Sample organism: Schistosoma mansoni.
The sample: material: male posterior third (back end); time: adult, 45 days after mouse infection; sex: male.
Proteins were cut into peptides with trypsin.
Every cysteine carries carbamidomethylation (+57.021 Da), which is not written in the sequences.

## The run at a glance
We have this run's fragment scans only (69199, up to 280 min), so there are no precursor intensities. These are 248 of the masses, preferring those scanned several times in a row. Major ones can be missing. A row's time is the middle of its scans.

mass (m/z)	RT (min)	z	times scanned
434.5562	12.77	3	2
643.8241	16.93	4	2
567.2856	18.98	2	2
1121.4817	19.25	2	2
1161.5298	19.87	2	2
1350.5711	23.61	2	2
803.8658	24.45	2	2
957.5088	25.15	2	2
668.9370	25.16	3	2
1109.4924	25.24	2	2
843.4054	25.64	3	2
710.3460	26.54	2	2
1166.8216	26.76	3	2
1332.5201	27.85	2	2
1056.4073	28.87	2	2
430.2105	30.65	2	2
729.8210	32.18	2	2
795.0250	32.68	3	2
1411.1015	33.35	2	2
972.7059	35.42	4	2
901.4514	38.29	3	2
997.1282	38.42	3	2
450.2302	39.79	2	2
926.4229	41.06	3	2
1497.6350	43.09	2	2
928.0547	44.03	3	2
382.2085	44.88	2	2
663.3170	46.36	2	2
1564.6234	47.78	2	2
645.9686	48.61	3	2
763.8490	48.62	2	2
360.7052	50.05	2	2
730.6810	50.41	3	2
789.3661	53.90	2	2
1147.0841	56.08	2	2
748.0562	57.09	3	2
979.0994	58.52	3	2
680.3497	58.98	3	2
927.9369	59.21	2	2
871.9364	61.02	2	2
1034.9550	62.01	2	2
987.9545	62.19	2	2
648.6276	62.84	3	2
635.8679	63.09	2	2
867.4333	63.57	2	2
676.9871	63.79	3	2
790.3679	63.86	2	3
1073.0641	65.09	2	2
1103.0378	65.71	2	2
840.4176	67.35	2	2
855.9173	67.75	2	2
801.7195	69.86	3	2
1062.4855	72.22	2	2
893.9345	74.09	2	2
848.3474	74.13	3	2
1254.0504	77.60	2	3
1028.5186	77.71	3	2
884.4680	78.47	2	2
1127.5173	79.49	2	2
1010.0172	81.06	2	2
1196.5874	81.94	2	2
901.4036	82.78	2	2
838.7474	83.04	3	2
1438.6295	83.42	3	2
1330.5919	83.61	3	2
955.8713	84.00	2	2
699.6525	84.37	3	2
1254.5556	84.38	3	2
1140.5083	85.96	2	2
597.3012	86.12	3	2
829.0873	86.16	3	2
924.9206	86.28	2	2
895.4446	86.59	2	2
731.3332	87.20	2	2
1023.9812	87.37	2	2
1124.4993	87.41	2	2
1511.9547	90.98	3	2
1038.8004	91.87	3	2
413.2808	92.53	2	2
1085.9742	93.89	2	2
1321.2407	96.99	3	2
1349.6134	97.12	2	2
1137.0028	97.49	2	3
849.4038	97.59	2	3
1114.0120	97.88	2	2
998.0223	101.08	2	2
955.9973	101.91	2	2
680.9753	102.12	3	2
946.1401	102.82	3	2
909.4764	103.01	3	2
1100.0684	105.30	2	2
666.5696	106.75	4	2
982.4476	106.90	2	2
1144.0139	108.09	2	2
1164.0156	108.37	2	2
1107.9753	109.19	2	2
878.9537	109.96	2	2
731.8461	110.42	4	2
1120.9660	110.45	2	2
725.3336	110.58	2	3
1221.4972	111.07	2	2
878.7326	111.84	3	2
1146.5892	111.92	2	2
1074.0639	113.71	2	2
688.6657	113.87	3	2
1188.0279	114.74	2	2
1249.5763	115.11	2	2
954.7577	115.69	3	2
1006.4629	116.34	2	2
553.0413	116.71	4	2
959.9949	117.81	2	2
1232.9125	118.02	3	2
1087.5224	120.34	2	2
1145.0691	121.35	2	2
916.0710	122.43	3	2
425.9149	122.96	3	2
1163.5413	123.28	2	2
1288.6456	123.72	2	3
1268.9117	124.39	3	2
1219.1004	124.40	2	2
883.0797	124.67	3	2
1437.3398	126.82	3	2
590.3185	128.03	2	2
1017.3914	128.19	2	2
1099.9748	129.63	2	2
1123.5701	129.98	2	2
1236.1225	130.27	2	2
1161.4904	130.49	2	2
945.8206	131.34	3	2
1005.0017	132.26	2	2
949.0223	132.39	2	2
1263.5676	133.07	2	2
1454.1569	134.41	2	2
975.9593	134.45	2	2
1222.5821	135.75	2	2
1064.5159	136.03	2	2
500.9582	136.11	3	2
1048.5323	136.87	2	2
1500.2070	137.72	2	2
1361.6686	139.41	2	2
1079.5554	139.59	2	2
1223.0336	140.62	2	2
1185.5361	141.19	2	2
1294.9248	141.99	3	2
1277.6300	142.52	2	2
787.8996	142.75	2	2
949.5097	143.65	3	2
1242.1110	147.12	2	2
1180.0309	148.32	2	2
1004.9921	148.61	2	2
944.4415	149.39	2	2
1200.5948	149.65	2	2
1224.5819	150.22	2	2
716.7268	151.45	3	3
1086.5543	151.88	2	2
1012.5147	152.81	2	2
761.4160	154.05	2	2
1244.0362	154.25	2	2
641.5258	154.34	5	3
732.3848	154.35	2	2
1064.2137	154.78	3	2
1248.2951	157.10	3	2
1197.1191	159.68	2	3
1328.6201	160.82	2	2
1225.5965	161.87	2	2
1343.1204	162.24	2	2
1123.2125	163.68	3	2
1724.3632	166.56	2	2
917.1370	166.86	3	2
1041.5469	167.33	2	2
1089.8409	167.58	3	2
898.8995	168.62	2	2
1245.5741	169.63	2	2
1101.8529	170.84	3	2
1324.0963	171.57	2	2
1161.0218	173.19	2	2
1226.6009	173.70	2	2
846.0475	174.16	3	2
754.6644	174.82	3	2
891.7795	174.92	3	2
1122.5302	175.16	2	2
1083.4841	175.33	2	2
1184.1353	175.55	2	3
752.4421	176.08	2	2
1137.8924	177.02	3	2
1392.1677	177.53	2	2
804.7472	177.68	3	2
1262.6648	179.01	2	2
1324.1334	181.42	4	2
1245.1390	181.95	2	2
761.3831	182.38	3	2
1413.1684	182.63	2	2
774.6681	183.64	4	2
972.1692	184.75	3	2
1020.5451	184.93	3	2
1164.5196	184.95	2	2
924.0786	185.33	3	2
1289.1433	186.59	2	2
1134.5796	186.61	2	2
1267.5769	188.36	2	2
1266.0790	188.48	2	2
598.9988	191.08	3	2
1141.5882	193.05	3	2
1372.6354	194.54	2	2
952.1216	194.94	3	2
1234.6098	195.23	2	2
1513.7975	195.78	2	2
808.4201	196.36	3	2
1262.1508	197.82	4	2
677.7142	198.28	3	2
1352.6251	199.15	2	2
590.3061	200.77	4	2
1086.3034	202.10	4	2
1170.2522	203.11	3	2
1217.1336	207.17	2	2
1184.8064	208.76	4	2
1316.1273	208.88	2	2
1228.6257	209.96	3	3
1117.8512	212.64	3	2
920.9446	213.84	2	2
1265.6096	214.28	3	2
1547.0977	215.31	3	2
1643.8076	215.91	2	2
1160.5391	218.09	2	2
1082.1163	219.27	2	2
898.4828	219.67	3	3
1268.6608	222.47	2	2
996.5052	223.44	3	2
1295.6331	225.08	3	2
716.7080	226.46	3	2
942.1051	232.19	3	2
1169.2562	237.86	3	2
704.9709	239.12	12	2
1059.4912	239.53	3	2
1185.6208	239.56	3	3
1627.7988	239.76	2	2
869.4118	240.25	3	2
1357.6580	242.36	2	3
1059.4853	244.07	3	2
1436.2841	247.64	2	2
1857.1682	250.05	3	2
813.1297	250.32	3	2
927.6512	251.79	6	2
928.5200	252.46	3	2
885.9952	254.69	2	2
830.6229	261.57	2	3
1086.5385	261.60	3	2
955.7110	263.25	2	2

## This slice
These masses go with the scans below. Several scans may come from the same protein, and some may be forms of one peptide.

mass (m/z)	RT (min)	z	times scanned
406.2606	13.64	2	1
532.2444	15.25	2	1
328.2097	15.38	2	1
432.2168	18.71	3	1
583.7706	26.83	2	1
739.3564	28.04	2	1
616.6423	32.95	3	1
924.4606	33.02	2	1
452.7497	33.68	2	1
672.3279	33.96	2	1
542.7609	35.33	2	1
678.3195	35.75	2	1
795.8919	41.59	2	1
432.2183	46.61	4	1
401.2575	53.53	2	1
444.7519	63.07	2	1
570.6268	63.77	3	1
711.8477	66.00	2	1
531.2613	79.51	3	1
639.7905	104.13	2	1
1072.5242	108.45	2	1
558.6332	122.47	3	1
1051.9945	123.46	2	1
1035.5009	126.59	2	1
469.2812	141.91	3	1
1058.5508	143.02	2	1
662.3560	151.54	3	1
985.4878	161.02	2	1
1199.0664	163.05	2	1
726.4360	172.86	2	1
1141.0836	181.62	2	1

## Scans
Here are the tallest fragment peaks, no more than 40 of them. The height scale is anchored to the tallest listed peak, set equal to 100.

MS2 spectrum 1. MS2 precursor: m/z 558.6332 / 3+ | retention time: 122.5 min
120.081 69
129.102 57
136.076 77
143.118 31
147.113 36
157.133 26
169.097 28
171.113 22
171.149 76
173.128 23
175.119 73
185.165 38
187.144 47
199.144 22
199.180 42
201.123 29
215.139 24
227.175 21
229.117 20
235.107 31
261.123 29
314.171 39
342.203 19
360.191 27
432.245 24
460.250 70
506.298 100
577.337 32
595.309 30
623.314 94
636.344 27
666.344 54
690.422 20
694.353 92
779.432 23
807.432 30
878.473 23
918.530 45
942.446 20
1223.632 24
Putative peptide: VINEPTAAALAYGLDR
Assignment confidence: probable
Source protein: Putative heat shock protein 70 (Hsp70) (A0A3Q0KK62)
Matched peaks:
136.076 → imm(Y)
175.119 → y1
185.165 → a2
460.250 → y4
623.314 → y5
694.353 → y6
807.432 → y7
878.473 → y8

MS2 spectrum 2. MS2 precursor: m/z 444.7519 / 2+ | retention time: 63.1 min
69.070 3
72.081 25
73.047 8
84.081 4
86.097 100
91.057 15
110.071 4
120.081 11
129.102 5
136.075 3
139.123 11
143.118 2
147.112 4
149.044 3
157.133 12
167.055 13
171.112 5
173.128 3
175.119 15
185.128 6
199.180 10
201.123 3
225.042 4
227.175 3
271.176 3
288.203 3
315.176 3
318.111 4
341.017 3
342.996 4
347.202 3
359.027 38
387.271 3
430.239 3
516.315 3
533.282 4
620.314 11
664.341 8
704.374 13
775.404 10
Putative peptide: IAGMEVLR
Assignment confidence: confident
Source protein: Putative heat shock protein 70 (Hsp70) (A0A3Q0KK62)
Matched peaks:
72.081 → imm(V)
86.097 → imm(L/I)
157.133 → a2
175.119 → y1
185.128 → b2
271.176 → y2-NH3
288.203 → y2
315.176 → y5-H2O++
318.111 → int(GME)
387.271 → y3
516.315 → y4
704.374 → y6

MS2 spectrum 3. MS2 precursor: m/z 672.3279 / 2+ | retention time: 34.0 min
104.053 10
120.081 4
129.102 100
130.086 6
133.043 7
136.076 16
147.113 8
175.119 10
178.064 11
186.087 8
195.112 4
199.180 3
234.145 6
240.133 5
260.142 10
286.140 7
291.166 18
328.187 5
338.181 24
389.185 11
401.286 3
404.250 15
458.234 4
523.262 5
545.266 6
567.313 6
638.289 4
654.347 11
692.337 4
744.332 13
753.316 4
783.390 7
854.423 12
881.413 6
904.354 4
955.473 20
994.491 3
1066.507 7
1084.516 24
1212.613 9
Putative peptide: MKETAESYLGSK
Assignment confidence: confident
Source protein: Putative heat shock protein 70 (Hsp70) (A0A3Q0KK62)
Matched peaks:
104.053 → imm(M)
129.102 → y1-H2O
130.086 → y1-NH3
136.076 → imm(Y)
147.113 → y1
234.145 → y2
260.142 → b2
291.166 → y3
389.185 → b3
404.250 → y4
567.313 → y5
654.347 → y6
783.390 → y7
854.423 → y8
955.473 → y9
1066.507 → y10-H2O
1084.516 → y10
1212.613 → y11

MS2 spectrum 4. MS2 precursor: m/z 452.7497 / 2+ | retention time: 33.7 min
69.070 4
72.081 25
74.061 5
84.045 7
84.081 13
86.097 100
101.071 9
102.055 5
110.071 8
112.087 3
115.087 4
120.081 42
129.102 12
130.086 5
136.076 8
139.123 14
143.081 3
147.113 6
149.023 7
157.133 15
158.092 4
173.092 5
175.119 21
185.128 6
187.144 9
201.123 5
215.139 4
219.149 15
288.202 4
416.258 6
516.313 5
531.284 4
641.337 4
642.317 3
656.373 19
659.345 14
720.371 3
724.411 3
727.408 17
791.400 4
Against scan 2, this peptide measures about 16.00 Da heavier. Shared peaks include scan 2's b2, y1, y2 and y4. Shifted by that mass: scan 2's y6 to 720.371.
Putative peptide: IAGM(ox)EVLR
Assignment confidence: confident
Source protein: Putative heat shock protein 70 (Hsp70) (A0A3Q0KK62)
Matched peaks:
72.081 → imm(V)
84.045 → imm(E-H2O)
86.097 → imm(L/I)
102.055 → imm(E)
112.087 → imm(R-NH3)
157.133 → a2
158.092 → y1-NH3
175.119 → y1
185.128 → b2
288.202 → y2
516.313 → y4
656.373 → y6-CH4SO
720.371 → y6
727.408 → y7-CH4SO
791.400 → y7

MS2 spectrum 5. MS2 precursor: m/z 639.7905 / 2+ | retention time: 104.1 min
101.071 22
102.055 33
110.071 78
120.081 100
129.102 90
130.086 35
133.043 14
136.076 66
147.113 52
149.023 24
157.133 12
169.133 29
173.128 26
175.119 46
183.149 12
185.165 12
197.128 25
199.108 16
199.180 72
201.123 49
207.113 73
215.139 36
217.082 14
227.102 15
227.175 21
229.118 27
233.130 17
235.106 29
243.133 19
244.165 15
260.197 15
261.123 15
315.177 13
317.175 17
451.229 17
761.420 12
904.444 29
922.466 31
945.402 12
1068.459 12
Putative peptide: SFVSEFDSTMK with an M+1 precursor
Assignment confidence: unlikely
Other possibilities: EKNSDNVCANK, unlikely
Different peptides fit this precursor.
Source protein: Ubiquitin carboxyl-terminal hydrolase (G4V7F4), if the peptide is right
Matched peaks (top candidate):
102.055 → imm(E)
120.081 → imm(F)
129.102 → y1-H2O
130.086 → y1-NH3
147.113 → y1
207.113 → a2
235.106 → b2
261.123 → y2-NH3

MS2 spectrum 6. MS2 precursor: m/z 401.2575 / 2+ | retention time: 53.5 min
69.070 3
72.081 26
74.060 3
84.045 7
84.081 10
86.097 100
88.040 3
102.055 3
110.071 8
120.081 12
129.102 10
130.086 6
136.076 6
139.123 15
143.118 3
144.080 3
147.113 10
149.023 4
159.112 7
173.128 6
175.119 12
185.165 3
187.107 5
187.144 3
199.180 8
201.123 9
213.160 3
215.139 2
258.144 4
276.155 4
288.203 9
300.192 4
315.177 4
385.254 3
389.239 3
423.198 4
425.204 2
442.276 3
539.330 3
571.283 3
Putative peptide: LSVLIEK
Assignment confidence: confident
Source protein: Putative heat shock protein 70 (Hsp70) (A0A3Q0KK62)
Matched peaks:
72.081 → imm(V)
84.045 → imm(E-H2O)
84.081 → imm(K-NH3)
86.097 → imm(L/I)
102.055 → imm(E)
129.102 → y1-H2O
130.086 → y1-NH3
147.113 → y1
159.112 → int(SV-CO)
173.128 → a2
185.165 → int(VL-CO)
187.107 → int(SV)
201.123 → b2
213.160 → int(VL)
258.144 → y2-H2O
276.155 → y2
300.192 → b3
389.239 → y3

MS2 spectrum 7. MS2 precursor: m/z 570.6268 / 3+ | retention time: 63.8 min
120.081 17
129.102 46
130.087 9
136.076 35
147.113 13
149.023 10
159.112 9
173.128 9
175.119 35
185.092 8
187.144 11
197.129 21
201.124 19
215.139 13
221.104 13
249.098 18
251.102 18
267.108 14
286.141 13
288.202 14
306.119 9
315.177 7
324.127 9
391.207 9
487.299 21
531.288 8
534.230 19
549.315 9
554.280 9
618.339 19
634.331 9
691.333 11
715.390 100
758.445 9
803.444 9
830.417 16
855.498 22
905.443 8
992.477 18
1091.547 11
Putative peptide: EHGIDVTKDPMALQR
Assignment confidence: confident
Source protein: Putative heat shock protein 70 (Hsp70) (A0A3Q0KK62)
Matched peaks:
175.119 → y1
249.098 → b2-H2O
267.108 → b2
286.141 → int(GID)
306.119 → b3-H2O
324.127 → b3
487.299 → y4
534.230 → b5-H2O
618.339 → y5
715.390 → y6
830.417 → y7

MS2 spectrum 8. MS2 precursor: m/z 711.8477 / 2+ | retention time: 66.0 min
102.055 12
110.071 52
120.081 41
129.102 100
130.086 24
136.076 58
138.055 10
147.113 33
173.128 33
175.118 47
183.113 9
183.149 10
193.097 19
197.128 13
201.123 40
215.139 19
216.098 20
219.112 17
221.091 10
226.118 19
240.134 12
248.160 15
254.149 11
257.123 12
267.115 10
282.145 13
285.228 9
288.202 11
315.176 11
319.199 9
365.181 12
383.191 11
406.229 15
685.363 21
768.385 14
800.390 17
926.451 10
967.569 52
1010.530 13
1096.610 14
Putative peptide: (pyro)-QAVTNSANTFSATK
Assignment confidence: confident
Source protein: Putative heat shock protein 70 (Hsp70) (A0A3Q0KK62)
Matched peaks:
120.081 → imm(F)
129.102 → y1-H2O
130.086 → y1-NH3
147.113 → y1
248.160 → y2
254.149 → a3
282.145 → b3
319.199 → y3
365.181 → b4-H2O
383.191 → b4
406.229 → y4
768.385 → y7
926.451 → y9

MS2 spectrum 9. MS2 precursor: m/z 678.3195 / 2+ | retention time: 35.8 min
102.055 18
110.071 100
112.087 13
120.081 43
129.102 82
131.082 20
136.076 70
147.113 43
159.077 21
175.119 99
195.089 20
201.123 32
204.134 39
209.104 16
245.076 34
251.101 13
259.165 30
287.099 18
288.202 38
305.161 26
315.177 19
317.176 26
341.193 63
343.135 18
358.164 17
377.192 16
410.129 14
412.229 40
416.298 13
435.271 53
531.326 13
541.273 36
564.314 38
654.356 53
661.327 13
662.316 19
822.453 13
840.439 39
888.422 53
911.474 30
Putative peptide: ASNGDAWLEAHGK
Assignment confidence: confident
Source protein: Putative heat shock protein 70 (Hsp70) (A0A3Q0KK62)
Matched peaks:
102.055 → imm(E)
110.071 → imm(H)
129.102 → y1-H2O
131.082 → a2
147.113 → y1
159.077 → b2
204.134 → y2
287.099 → int(NGD)
341.193 → y3
412.229 → y4
541.273 → y5
654.356 → y6
840.439 → y7
911.474 → y8

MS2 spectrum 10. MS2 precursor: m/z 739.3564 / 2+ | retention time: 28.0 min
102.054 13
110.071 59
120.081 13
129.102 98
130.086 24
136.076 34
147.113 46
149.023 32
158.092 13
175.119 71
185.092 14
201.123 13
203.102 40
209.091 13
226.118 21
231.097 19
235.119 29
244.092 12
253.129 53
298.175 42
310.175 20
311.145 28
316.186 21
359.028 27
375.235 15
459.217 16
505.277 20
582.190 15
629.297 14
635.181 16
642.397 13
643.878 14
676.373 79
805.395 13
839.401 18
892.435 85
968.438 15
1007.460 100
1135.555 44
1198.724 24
Putative peptide: LN(deam)NKDSETAESIR
Assignment confidence: possible
Other possibilities: LNN(deam)KDSETAESIR, possible
The site of the modification is ambiguous.
Source protein: Putative heat shock protein 70 (Hsp70) (A0A3Q0KK62)
Matched peaks (top candidate):
102.054 → imm(E)
158.092 → y1-NH3
175.119 → y1
201.123 → a2
375.235 → y3
805.395 → y7
892.435 → y8
1007.460 → y9
1135.555 → y10

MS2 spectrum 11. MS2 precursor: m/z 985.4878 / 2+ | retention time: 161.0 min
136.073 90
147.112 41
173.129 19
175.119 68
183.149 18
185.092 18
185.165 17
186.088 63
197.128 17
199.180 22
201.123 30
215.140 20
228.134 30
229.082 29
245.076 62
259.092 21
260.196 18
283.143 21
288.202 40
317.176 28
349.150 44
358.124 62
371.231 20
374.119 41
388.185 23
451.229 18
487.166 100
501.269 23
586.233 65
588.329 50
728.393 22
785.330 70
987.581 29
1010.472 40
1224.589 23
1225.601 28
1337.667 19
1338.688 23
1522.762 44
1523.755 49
Putative peptide: ANYVGGALTLSYGDIWNR
Assignment confidence: probable
Source protein: Acyl-coenzyme A thioesterase 8 (A0A5K4F0G6)
Matched peaks:
136.073 → imm(Y)
175.119 → y1
186.088 → b2
349.150 → b3
588.329 → y4
1010.472 → y8
1224.589 → y10
1225.601 → y10 iso1
1337.667 → y11
1522.762 → y14
1523.755 → y14 iso1

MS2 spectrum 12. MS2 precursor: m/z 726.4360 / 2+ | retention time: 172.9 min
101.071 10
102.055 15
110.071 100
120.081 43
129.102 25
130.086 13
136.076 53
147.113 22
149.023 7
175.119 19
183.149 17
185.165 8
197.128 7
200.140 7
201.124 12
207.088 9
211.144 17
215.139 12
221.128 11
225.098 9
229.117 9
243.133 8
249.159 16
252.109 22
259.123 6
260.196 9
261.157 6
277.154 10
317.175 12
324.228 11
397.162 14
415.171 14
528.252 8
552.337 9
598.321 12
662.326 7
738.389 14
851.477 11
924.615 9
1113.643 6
Putative peptide: HNYLPLIVELLK
Assignment confidence: confident
Source protein: Ubiquitin carboxyl-terminal hydrolase (G4V7F4)
Matched peaks:
102.055 → imm(E)
110.071 → imm(H)
129.102 → y1-H2O
130.086 → y1-NH3
136.076 → imm(Y)
147.113 → y1
183.149 → int(LP-CO)
201.124 → int(VE-CO)
211.144 → int(LP)
215.139 → int(EL-CO)
229.117 → int(VE)
243.133 → int(EL)
249.159 → int(YL-CO)
252.109 → b2
260.196 → y2
277.154 → int(YL)
324.228 → int(LPL)
397.162 → b3-H2O
415.171 → b3
528.252 → b4
552.337 → int(PLIVE)
738.389 → b6
851.477 → b7
924.615 → y8

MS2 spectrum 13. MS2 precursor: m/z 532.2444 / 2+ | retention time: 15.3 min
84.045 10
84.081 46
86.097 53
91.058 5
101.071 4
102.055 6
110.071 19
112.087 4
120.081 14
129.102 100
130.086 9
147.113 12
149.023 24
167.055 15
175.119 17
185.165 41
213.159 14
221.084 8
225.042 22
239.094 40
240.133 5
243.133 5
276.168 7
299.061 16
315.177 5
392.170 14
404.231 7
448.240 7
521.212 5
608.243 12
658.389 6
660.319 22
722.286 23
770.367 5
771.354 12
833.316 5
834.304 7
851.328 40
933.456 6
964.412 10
Putative peptide: VLENSEGCR
Assignment confidence: confident
Source protein: Putative heat shock protein 70 (Hsp70) (A0A3Q0KK62)
Matched peaks:
84.045 → imm(E-H2O)
86.097 → imm(L/I)
102.055 → imm(E)
112.087 → imm(R-NH3)
175.119 → y1
185.165 → a2
213.159 → b2
392.170 → y3
521.212 → y4
608.243 → y5
722.286 → y6
833.316 → y7-H2O
834.304 → y7-NH3
851.328 → y7
964.412 → y8

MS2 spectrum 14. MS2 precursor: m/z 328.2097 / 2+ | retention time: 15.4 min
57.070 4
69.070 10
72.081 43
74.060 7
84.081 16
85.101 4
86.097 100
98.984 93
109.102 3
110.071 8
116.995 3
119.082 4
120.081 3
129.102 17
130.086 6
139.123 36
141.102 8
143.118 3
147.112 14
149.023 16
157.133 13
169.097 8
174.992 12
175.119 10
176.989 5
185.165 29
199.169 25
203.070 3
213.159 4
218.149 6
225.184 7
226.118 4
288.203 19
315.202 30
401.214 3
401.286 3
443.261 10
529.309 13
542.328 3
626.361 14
Putative peptide: LVGAPAK
Assignment confidence: confident
Source protein: Putative heat shock protein 70 (Hsp70) (A0A3Q0KK62)
Matched peaks:
72.081 → imm(V)
84.081 → imm(K-NH3)
86.097 → imm(L/I)
129.102 → y1-H2O
130.086 → y1-NH3
147.112 → y1
185.165 → a2
213.159 → b2
218.149 → y2
226.118 → int(GAP)
315.202 → y3
443.261 → y5
542.328 → y6

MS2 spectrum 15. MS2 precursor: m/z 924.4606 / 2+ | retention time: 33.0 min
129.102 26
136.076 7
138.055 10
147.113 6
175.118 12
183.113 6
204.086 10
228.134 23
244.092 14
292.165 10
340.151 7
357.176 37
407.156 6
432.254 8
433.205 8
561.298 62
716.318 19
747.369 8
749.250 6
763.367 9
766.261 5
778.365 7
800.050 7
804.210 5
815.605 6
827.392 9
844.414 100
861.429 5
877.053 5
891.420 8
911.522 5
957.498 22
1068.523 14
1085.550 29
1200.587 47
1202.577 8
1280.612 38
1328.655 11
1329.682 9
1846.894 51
Putative peptide: INEYKDQLPADEREK
Assignment confidence: confident
Source protein: Putative heat shock protein 70 (Hsp70) (A0A3Q0KK62)
Matched peaks:
129.102 → y1-H2O
136.076 → imm(Y)
147.113 → y1
228.134 → b2
244.092 → int(NE)
292.165 → int(YK)
340.151 → b3-NH3
357.176 → b3
407.156 → int(NEY)
432.254 → y3
561.298 → y4
747.369 → y6
763.367 → b6
778.365 → b13-NH3++
827.392 → y7-NH3
844.414 → y7
891.420 → b7
957.498 → y8
1068.523 → y9-NH3
1085.550 → y9
1200.587 → y10

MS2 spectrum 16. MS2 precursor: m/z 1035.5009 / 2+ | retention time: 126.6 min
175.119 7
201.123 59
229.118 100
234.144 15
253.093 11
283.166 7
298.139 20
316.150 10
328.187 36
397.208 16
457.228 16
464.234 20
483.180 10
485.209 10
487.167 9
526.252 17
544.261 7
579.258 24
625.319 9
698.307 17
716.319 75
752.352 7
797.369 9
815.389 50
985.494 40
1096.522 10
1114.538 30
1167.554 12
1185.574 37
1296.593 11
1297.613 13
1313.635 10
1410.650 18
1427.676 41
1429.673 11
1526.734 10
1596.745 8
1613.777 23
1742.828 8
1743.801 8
Putative peptide: DLVESVNQAEGIVHDTESK
Assignment confidence: confident
Source protein: Putative heat shock protein 70 (Hsp70) (A0A3Q0KK62)
Matched peaks:
201.123 → a2
229.118 → b2
234.144 → y2
253.093 → int(HD)
298.139 → int(VES-H2O)
316.150 → int(VES)
328.187 → b3
457.228 → b4
464.234 → y4
483.180 → int(HDTE)
526.252 → b5-H2O
544.261 → b5
579.258 → y5
625.319 → b6-H2O
698.307 → y6-H2O
716.319 → y6
815.389 → y7
985.494 → y9
1096.522 → y10-H2O
1114.538 → y10
1167.554 → y11-H2O
1185.574 → y11
1313.635 → y12
1410.650 → y13-NH3
1427.676 → y13
1526.734 → y14
1596.745 → y15-NH3
1613.777 → y15
1742.828 → y16

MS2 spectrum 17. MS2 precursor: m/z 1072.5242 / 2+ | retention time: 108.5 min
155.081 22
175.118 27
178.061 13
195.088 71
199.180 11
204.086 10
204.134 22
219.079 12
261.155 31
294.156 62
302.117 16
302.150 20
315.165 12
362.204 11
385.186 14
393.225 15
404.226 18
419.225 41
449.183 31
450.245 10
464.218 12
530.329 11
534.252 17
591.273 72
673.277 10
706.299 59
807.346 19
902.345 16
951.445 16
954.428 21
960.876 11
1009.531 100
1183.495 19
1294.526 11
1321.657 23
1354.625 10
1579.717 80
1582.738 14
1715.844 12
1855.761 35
Putative peptide: GHVVGIDLGTTNSCVAVMEGK
Assignment confidence: probable
Source protein: Putative heat shock protein 70 (Hsp70) (A0A3Q0KK62)
Matched peaks:
195.088 → b2
204.134 → y2
294.156 → b3
315.165 → y3-H2O
393.225 → b4
450.245 → b5
464.218 → y4

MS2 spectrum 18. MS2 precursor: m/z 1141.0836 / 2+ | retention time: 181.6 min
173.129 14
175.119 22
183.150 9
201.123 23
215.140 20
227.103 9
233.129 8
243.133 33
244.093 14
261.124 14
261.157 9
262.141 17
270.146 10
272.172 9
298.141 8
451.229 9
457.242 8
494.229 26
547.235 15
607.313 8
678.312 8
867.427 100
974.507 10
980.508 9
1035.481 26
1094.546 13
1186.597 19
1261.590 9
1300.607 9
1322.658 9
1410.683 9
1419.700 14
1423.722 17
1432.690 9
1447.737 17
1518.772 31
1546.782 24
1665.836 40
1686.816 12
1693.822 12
Putative peptide: IELSSSLQTDINLPYLTMDK
Assignment confidence: probable
Source protein: Putative heat shock protein 70 (Hsp70) (A0A3Q0KK62)
Matched peaks:
215.140 → a2
243.133 → b2
262.141 → y2
494.229 → y4
607.313 → y5
867.427 → y7
980.508 → y8
1094.546 → y9
1322.658 → y11
1423.722 → y12

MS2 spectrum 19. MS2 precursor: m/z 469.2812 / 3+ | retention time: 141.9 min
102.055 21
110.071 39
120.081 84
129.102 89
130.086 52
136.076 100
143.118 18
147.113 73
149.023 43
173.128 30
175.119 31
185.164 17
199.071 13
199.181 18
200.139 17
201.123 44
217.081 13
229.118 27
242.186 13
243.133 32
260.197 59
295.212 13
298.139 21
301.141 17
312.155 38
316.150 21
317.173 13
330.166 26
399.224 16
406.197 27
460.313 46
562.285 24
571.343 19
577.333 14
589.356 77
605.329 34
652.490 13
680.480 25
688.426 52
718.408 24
Putative peptide: AKLEYLVESLIK
Assignment confidence: confident
Source protein: Putative heat shock protein 70 (Hsp70) (A0A3Q0KK62)
Matched peaks:
102.055 → imm(E)
129.102 → y1-H2O
130.086 → y1-NH3
136.076 → imm(Y)
147.113 → y1
173.128 → int(SL-CO)
199.071 → int(ES-H2O)
200.139 → b2
201.123 → int(SL)
217.081 → int(ES)
229.118 → int(VE)
242.186 → y2-H2O
243.133 → int(LE)
260.197 → y2
295.212 → b3-H2O
298.139 → int(VES-H2O)
312.155 → int(ESL-H2O)
316.150 → int(VES)
330.166 → int(ESL)
406.197 → int(LEY)
460.313 → y4
571.343 → y5-H2O
577.333 → a5
589.356 → y5
605.329 → b5
688.426 → y6
718.408 → b6

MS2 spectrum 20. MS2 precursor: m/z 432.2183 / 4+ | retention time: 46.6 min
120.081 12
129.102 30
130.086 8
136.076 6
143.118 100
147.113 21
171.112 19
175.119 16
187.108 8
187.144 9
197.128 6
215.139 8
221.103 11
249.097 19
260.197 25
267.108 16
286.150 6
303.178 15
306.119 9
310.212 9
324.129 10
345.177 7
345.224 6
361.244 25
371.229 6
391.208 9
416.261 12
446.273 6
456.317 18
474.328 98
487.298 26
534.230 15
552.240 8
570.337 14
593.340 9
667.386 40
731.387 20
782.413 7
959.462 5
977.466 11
Against scan 7, the neutral mass is about 15.99 Da heavier. Recurring here: that scan's b2, b3, y1 and y4. Shifted by that mass: scan 7's y6 to 731.387.
Putative peptide: EHGIDVTKDPM(ox)ALQR
Assignment confidence: confident
Source protein: Putative heat shock protein 70 (Hsp70) (A0A3Q0KK62)
Matched peaks:
175.119 → y1
249.097 → b2-H2O
267.108 → b2
286.150 → y2-NH3
303.178 → y2
306.119 → b3-H2O
324.129 → b3
345.177 → int(TKD)
416.261 → y3
487.298 → y4
534.230 → b5-H2O
552.240 → b5
570.337 → y5-CH4SO
667.386 → y6-CH4SO
731.387 → y6
782.413 → y7-CH4SO
977.466 → b9-H2O

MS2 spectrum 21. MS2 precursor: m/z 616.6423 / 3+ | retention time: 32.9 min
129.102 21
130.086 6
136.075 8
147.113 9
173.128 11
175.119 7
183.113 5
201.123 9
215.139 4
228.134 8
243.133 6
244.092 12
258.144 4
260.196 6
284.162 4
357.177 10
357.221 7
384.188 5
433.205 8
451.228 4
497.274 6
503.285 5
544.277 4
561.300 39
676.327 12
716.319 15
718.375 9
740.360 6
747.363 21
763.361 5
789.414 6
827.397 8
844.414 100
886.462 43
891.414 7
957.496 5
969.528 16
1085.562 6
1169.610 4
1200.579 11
The same neutral mass as scan 15, in a different charge state and at about the same time. Shared peaks include that scan's b7, y1, y4, y6, y7, y8, y9 and y10.
Putative peptide: INEYKDQLPADEREK
Assignment confidence: confident
Source protein: Putative heat shock protein 70 (Hsp70) (A0A3Q0KK62)
Matched peaks:
129.102 → y1-H2O
130.086 → y1-NH3
136.075 → imm(Y)
147.113 → y1
228.134 → b2
244.092 → int(NE)
258.144 → y2-H2O
357.177 → b3
544.277 → y4-NH3
561.300 → y4
676.327 → y5
747.363 → y6
763.361 → b6
827.397 → y7-NH3
844.414 → y7
891.414 → b7
957.496 → y8
1085.562 → y9
1200.579 → y10

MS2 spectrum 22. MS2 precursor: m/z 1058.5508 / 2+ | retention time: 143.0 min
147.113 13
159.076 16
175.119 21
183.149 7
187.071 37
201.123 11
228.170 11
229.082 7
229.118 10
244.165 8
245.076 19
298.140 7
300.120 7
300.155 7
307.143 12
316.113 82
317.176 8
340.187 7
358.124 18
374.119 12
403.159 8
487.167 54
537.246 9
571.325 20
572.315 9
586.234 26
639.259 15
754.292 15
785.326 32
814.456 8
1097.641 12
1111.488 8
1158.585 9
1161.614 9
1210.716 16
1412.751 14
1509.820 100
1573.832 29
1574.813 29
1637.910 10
Putative peptide: DAEVKPSDIGEIILVGGM(ox)TR
Assignment confidence: probable
Source protein: Putative heat shock protein 70 (Hsp70) (A0A3Q0KK62)
Matched peaks:
159.076 → a2
175.119 → y1
187.071 → b2
300.120 → int(PSD)
300.155 → int(AEV)
316.113 → b3
537.246 → y5
572.315 → y11-H2O++
1161.614 → y11
1210.716 → y12-CH4SO
1509.820 → y15-CH4SO
1573.832 → y15

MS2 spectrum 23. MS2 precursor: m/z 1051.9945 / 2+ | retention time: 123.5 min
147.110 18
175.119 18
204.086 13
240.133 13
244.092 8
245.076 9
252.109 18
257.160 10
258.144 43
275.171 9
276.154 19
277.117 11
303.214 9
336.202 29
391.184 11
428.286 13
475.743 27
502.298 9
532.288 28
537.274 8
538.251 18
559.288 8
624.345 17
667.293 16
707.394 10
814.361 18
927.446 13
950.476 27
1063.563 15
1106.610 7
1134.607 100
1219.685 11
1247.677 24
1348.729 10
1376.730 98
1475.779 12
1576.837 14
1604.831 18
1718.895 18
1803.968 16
Putative peptide: VVHNSFSNYQLFEFDEK
Assignment confidence: confident
Source protein: Ubiquitin carboxyl-terminal hydrolase (G4V7F4)
Matched peaks:
147.110 → y1
258.144 → y2-H2O
276.154 → y2
336.202 → b3
391.184 → y3
537.274 → b5
538.251 → y4
667.293 → y5
814.361 → y6
927.446 → y7

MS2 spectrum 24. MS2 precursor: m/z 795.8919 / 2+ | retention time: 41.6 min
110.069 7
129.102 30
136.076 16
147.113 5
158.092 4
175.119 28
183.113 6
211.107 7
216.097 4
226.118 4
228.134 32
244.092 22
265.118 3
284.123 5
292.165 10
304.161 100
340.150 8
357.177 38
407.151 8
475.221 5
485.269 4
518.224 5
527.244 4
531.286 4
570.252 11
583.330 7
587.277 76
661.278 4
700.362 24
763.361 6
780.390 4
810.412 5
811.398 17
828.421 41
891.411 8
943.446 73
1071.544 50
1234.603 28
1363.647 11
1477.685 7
Against scan 21, the neutral mass is about 257.14 Da lighter. Shared peaks include scan 21's b2, b3, b6 and b7. Moved by the same mass: scan 21's y4 to 304.161 (y2 here), y7 to 587.277 (y5 here), y8 to 700.362 (y6 here), y9 to 828.421 (y7 here), y10 to 943.446 (y8 here).
Putative peptide: INEYKDQLPADER
Assignment confidence: confident
Source protein: Putative heat shock protein 70 (Hsp70) (A0A3Q0KK62)
Matched peaks:
136.076 → imm(Y)
158.092 → y1-NH3
175.119 → y1
211.107 → b2-NH3
216.097 → int(NE-CO)
228.134 → b2
244.092 → int(NE)
284.123 → int(PAD)
292.165 → int(YK)
304.161 → y2
340.150 → b3-NH3
357.177 → b3
485.269 → int(KDQL)
570.252 → y5-NH3
587.277 → y5
700.362 → y6
763.361 → b6
810.412 → y7-H2O
811.398 → y7-NH3
828.421 → y7
891.411 → b7
943.446 → y8
1071.544 → y9
1234.603 → y10
1363.647 → y11
1477.685 → y12

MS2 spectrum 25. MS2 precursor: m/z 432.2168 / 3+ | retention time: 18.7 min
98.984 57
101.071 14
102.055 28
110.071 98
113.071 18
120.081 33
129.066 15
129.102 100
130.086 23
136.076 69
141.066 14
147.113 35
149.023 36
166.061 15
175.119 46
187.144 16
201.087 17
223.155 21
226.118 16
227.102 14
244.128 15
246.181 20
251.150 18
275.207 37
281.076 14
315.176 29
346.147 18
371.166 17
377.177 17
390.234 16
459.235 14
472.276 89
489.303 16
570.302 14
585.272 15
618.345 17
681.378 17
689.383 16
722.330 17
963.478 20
Putative peptide: NAEQYAEVDKK
Assignment confidence: probable
Source protein: Putative heat shock protein 70 (Hsp70) (A0A3Q0KK62)
Matched peaks:
101.071 → imm(Q)
102.055 → imm(E)
129.102 → y1-H2O
130.086 → y1-NH3
136.076 → imm(Y)
147.113 → y1
275.207 → y2
390.234 → y3
472.276 → y4-NH3
489.303 → y4
618.345 → y5
689.383 → y6
963.478 → y8-NH3

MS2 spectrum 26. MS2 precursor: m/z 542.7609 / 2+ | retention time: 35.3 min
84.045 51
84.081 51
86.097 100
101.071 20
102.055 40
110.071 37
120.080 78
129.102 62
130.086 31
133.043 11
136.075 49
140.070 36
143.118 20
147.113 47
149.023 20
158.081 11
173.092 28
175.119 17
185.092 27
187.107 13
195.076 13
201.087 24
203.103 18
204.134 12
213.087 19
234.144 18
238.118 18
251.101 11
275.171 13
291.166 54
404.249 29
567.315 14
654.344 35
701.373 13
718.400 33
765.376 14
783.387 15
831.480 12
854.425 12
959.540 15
Relative to scan 3, the neutral mass is about 259.13 Da lighter. The peaks in common include that scan's y1, y2, y3, y4, y5, y6, y7 and y8.
Putative peptide: ETAESYLGSK
Assignment confidence: confident
Source protein: Putative heat shock protein 70 (Hsp70) (A0A3Q0KK62)
Matched peaks:
84.045 → imm(E-H2O)
84.081 → imm(K-NH3)
86.097 → imm(L/I)
102.055 → a1
129.102 → y1-H2O
130.086 → y1-NH3
136.075 → imm(Y)
147.113 → y1
173.092 → int(TA)
201.087 → int(AE)
203.103 → a2
213.087 → b2-H2O
234.144 → y2
251.101 → int(SY)
291.166 → y3
404.249 → y4
567.315 → y5
654.344 → y6
765.376 → y7-H2O
783.387 → y7
854.425 → y8

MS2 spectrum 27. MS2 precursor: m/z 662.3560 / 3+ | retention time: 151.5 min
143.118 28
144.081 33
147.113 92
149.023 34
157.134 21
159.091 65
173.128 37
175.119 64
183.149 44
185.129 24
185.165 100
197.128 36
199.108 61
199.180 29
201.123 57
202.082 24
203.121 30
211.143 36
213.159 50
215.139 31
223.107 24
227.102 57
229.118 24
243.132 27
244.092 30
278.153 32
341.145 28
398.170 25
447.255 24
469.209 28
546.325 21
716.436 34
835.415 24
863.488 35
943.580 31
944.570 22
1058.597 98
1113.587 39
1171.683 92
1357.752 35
Putative peptide: LPENSSWIDSVRPLLMK
Assignment confidence: probable
Source protein: Ubiquitin carboxyl-terminal hydrolase (G4V7F4)
Matched peaks:
147.113 → y1
159.091 → imm(W)
183.149 → a2
211.143 → b2
278.153 → y2
341.145 → int(PEN)
943.580 → y8
1058.597 → y9
1171.683 → y10
1357.752 → y11

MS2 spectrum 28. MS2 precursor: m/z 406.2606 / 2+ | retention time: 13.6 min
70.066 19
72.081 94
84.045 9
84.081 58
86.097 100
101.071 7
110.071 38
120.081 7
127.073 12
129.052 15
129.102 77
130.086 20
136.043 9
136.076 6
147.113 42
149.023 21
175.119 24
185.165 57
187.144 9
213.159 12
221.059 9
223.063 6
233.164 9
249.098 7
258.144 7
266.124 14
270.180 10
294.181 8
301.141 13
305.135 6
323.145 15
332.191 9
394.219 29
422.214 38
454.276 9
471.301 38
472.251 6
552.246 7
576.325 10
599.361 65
Against scan 14, the neutral mass is about 156.10 Da heavier. Recurring here: scan 14's b2. Moved by the same mass: scan 14's y3 to 471.301 (y4 here), y5 to 599.361 (y6 here).
Putative peptide: LVGAPAKR
Assignment confidence: confident
Source protein: Putative heat shock protein 70 (Hsp70) (A0A3Q0KK62)
Matched peaks:
70.066 → imm(P)
72.081 → imm(V)
84.081 → imm(K-NH3)
86.097 → imm(L/I)
175.119 → y1
185.165 → a2
213.159 → b2
270.180 → b3
454.276 → y4-NH3
471.301 → y4
599.361 → y6

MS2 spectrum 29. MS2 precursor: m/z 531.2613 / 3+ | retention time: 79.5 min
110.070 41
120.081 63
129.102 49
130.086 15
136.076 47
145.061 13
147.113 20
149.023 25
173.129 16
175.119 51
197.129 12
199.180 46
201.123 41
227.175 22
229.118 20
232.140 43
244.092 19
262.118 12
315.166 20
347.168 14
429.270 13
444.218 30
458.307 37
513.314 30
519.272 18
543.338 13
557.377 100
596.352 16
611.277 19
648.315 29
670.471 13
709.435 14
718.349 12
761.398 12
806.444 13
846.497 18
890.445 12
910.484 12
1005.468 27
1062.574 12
Putative peptide: SGGGLSKDEIENMVR
Assignment confidence: confident
Source protein: Putative heat shock protein 70 (Hsp70) (A0A3Q0KK62)
Matched peaks:
145.061 → b2
175.119 → y1
519.272 → y4
648.315 → y5
761.398 → y6
890.445 → y7
1005.468 → y8

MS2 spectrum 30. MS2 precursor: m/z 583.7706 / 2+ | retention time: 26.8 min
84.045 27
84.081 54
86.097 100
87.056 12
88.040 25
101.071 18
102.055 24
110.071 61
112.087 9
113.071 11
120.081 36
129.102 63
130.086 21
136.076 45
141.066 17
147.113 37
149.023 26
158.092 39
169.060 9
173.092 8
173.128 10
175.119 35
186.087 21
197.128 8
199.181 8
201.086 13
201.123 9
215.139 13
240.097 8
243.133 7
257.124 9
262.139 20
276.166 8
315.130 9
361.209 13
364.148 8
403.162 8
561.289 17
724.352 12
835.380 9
Relative to scan 25, this peptide measures about 128.10 Da lighter. Recurring here: scan 25's y1. Moved by the same mass: scan 25's y3 to 262.139 (y2 here), y4 to 361.209 (y3 here), y6 to 561.289 (y5 here).
Putative peptide: NAEQYAEVDK
Assignment confidence: confident
Source protein: Putative heat shock protein 70 (Hsp70) (A0A3Q0KK62)
Matched peaks:
84.045 → imm(E-H2O)
84.081 → imm(K-NH3)
87.056 → a1
88.040 → imm(D)
101.071 → imm(Q)
102.055 → imm(E)
129.102 → y1-H2O
130.086 → y1-NH3
136.076 → imm(Y)
147.113 → y1
158.092 → a2
169.060 → b2-NH3
186.087 → b2
262.139 → y2
315.130 → b3
361.209 → y3
364.148 → int(YAE)
561.289 → y5
724.352 → y6
835.380 → y7-NH3

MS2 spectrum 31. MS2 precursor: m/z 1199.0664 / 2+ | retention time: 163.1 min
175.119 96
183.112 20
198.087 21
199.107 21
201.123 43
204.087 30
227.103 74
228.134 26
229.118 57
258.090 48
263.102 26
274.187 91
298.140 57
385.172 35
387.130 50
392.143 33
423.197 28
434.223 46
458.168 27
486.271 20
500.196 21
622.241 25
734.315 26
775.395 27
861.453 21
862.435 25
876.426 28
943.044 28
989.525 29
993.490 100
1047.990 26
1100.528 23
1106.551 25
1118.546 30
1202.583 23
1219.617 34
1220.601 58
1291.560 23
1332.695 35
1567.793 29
Putative peptide: IDSSDPESAYITELTNNIASEK
Assignment confidence: probable
Source protein: Ubiquitin carboxyl-terminal hydrolase (G4V7F4)
Matched peaks:
201.123 → a2
229.118 → b2
298.140 → b3-H2O
385.172 → b4-H2O
434.223 → y4
500.196 → b5-H2O
775.395 → y7
989.525 → y9
1202.583 → y11-NH3
1219.617 → y11
1332.695 → y12

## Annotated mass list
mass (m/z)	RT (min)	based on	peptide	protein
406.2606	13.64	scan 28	LVGAPAKR	Putative heat shock protein 70 (Hsp70) (A0A3Q0KK62)
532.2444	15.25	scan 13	VLENSEGCR	Putative heat shock protein 70 (Hsp70) (A0A3Q0KK62)
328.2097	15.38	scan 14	LVGAPAK	Putative heat shock protein 70 (Hsp70) (A0A3Q0KK62)
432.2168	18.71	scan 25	NAEQYAEVDKK	Putative heat shock protein 70 (Hsp70) (A0A3Q0KK62)
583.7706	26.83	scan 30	NAEQYAEVDK	Putative heat shock protein 70 (Hsp70) (A0A3Q0KK62)
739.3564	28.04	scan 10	LN(deam)NKDSETAESIR (site uncertain)	Putative heat shock protein 70 (Hsp70) (A0A3Q0KK62)
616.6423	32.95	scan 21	INEYKDQLPADEREK	Putative heat shock protein 70 (Hsp70) (A0A3Q0KK62)
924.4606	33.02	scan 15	INEYKDQLPADEREK	Putative heat shock protein 70 (Hsp70) (A0A3Q0KK62)
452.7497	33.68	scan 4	IAGM(ox)EVLR	Putative heat shock protein 70 (Hsp70) (A0A3Q0KK62)
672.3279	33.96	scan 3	MKETAESYLGSK	Putative heat shock protein 70 (Hsp70) (A0A3Q0KK62)
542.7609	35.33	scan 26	ETAESYLGSK	Putative heat shock protein 70 (Hsp70) (A0A3Q0KK62)
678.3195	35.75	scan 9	ASNGDAWLEAHGK	Putative heat shock protein 70 (Hsp70) (A0A3Q0KK62)
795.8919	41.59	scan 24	INEYKDQLPADER	Putative heat shock protein 70 (Hsp70) (A0A3Q0KK62)
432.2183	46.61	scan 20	EHGIDVTKDPM(ox)ALQR	Putative heat shock protein 70 (Hsp70) (A0A3Q0KK62)
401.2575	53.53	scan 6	LSVLIEK	Putative heat shock protein 70 (Hsp70) (A0A3Q0KK62)
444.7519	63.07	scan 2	IAGMEVLR	Putative heat shock protein 70 (Hsp70) (A0A3Q0KK62)
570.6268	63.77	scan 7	EHGIDVTKDPMALQR	Putative heat shock protein 70 (Hsp70) (A0A3Q0KK62)
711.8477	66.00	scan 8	(pyro)-QAVTNSANTFSATK	Putative heat shock protein 70 (Hsp70) (A0A3Q0KK62)
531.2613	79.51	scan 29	SGGGLSKDEIENMVR	Putative heat shock protein 70 (Hsp70) (A0A3Q0KK62)
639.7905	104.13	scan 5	SFVSEFDSTMK with an M+1 precursor (only a guess)	Ubiquitin carboxyl-terminal hydrolase (G4V7F4), if the peptide is right
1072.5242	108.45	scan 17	GHVVGIDLGTTNSCVAVMEGK	Putative heat shock protein 70 (Hsp70) (A0A3Q0KK62)
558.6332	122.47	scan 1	VINEPTAAALAYGLDR	Putative heat shock protein 70 (Hsp70) (A0A3Q0KK62)
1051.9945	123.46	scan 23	VVHNSFSNYQLFEFDEK	Ubiquitin carboxyl-terminal hydrolase (G4V7F4)
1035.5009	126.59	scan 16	DLVESVNQAEGIVHDTESK	Putative heat shock protein 70 (Hsp70) (A0A3Q0KK62)
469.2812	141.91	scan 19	AKLEYLVESLIK	Putative heat shock protein 70 (Hsp70) (A0A3Q0KK62)
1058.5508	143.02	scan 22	DAEVKPSDIGEIILVGGM(ox)TR	Putative heat shock protein 70 (Hsp70) (A0A3Q0KK62)
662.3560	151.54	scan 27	LPENSSWIDSVRPLLMK	Ubiquitin carboxyl-terminal hydrolase (G4V7F4)
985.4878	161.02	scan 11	ANYVGGALTLSYGDIWNR	Acyl-coenzyme A thioesterase 8 (A0A5K4F0G6)
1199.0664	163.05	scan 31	IDSSDPESAYITELTNNIASEK	Ubiquitin carboxyl-terminal hydrolase (G4V7F4)
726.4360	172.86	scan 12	HNYLPLIVELLK	Ubiquitin carboxyl-terminal hydrolase (G4V7F4)
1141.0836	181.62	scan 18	IELSSSLQTDINLPYLTMDK	Putative heat shock protein 70 (Hsp70) (A0A3Q0KK62)

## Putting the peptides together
- Scans 1, 2, 3, 4, 6, 7, 8, 9, 10, 13, 14, 15, 16, 17, 18, 19, 20, 21, 22, 24, 25, 26, 28, 29 and 30: 22 peptides of Putative heat shock protein 70 (Hsp70) (A0A3Q0KK62). These scans cover residues 30-50, 54-62, 77-98, 124-136, 151-162, 188-211, 270-284, 294-313, 326-337, 349-368, 526-551, 554-594 and 599-611 of its 653 residues.
- Scans 12, 23, 27 and 31: 4 peptides of Ubiquitin carboxyl-terminal hydrolase (G4V7F4). These scans cover residues 134-150, 187-203, 235-256 and 271-282 of its 319 residues. Scan 5 may belong here too.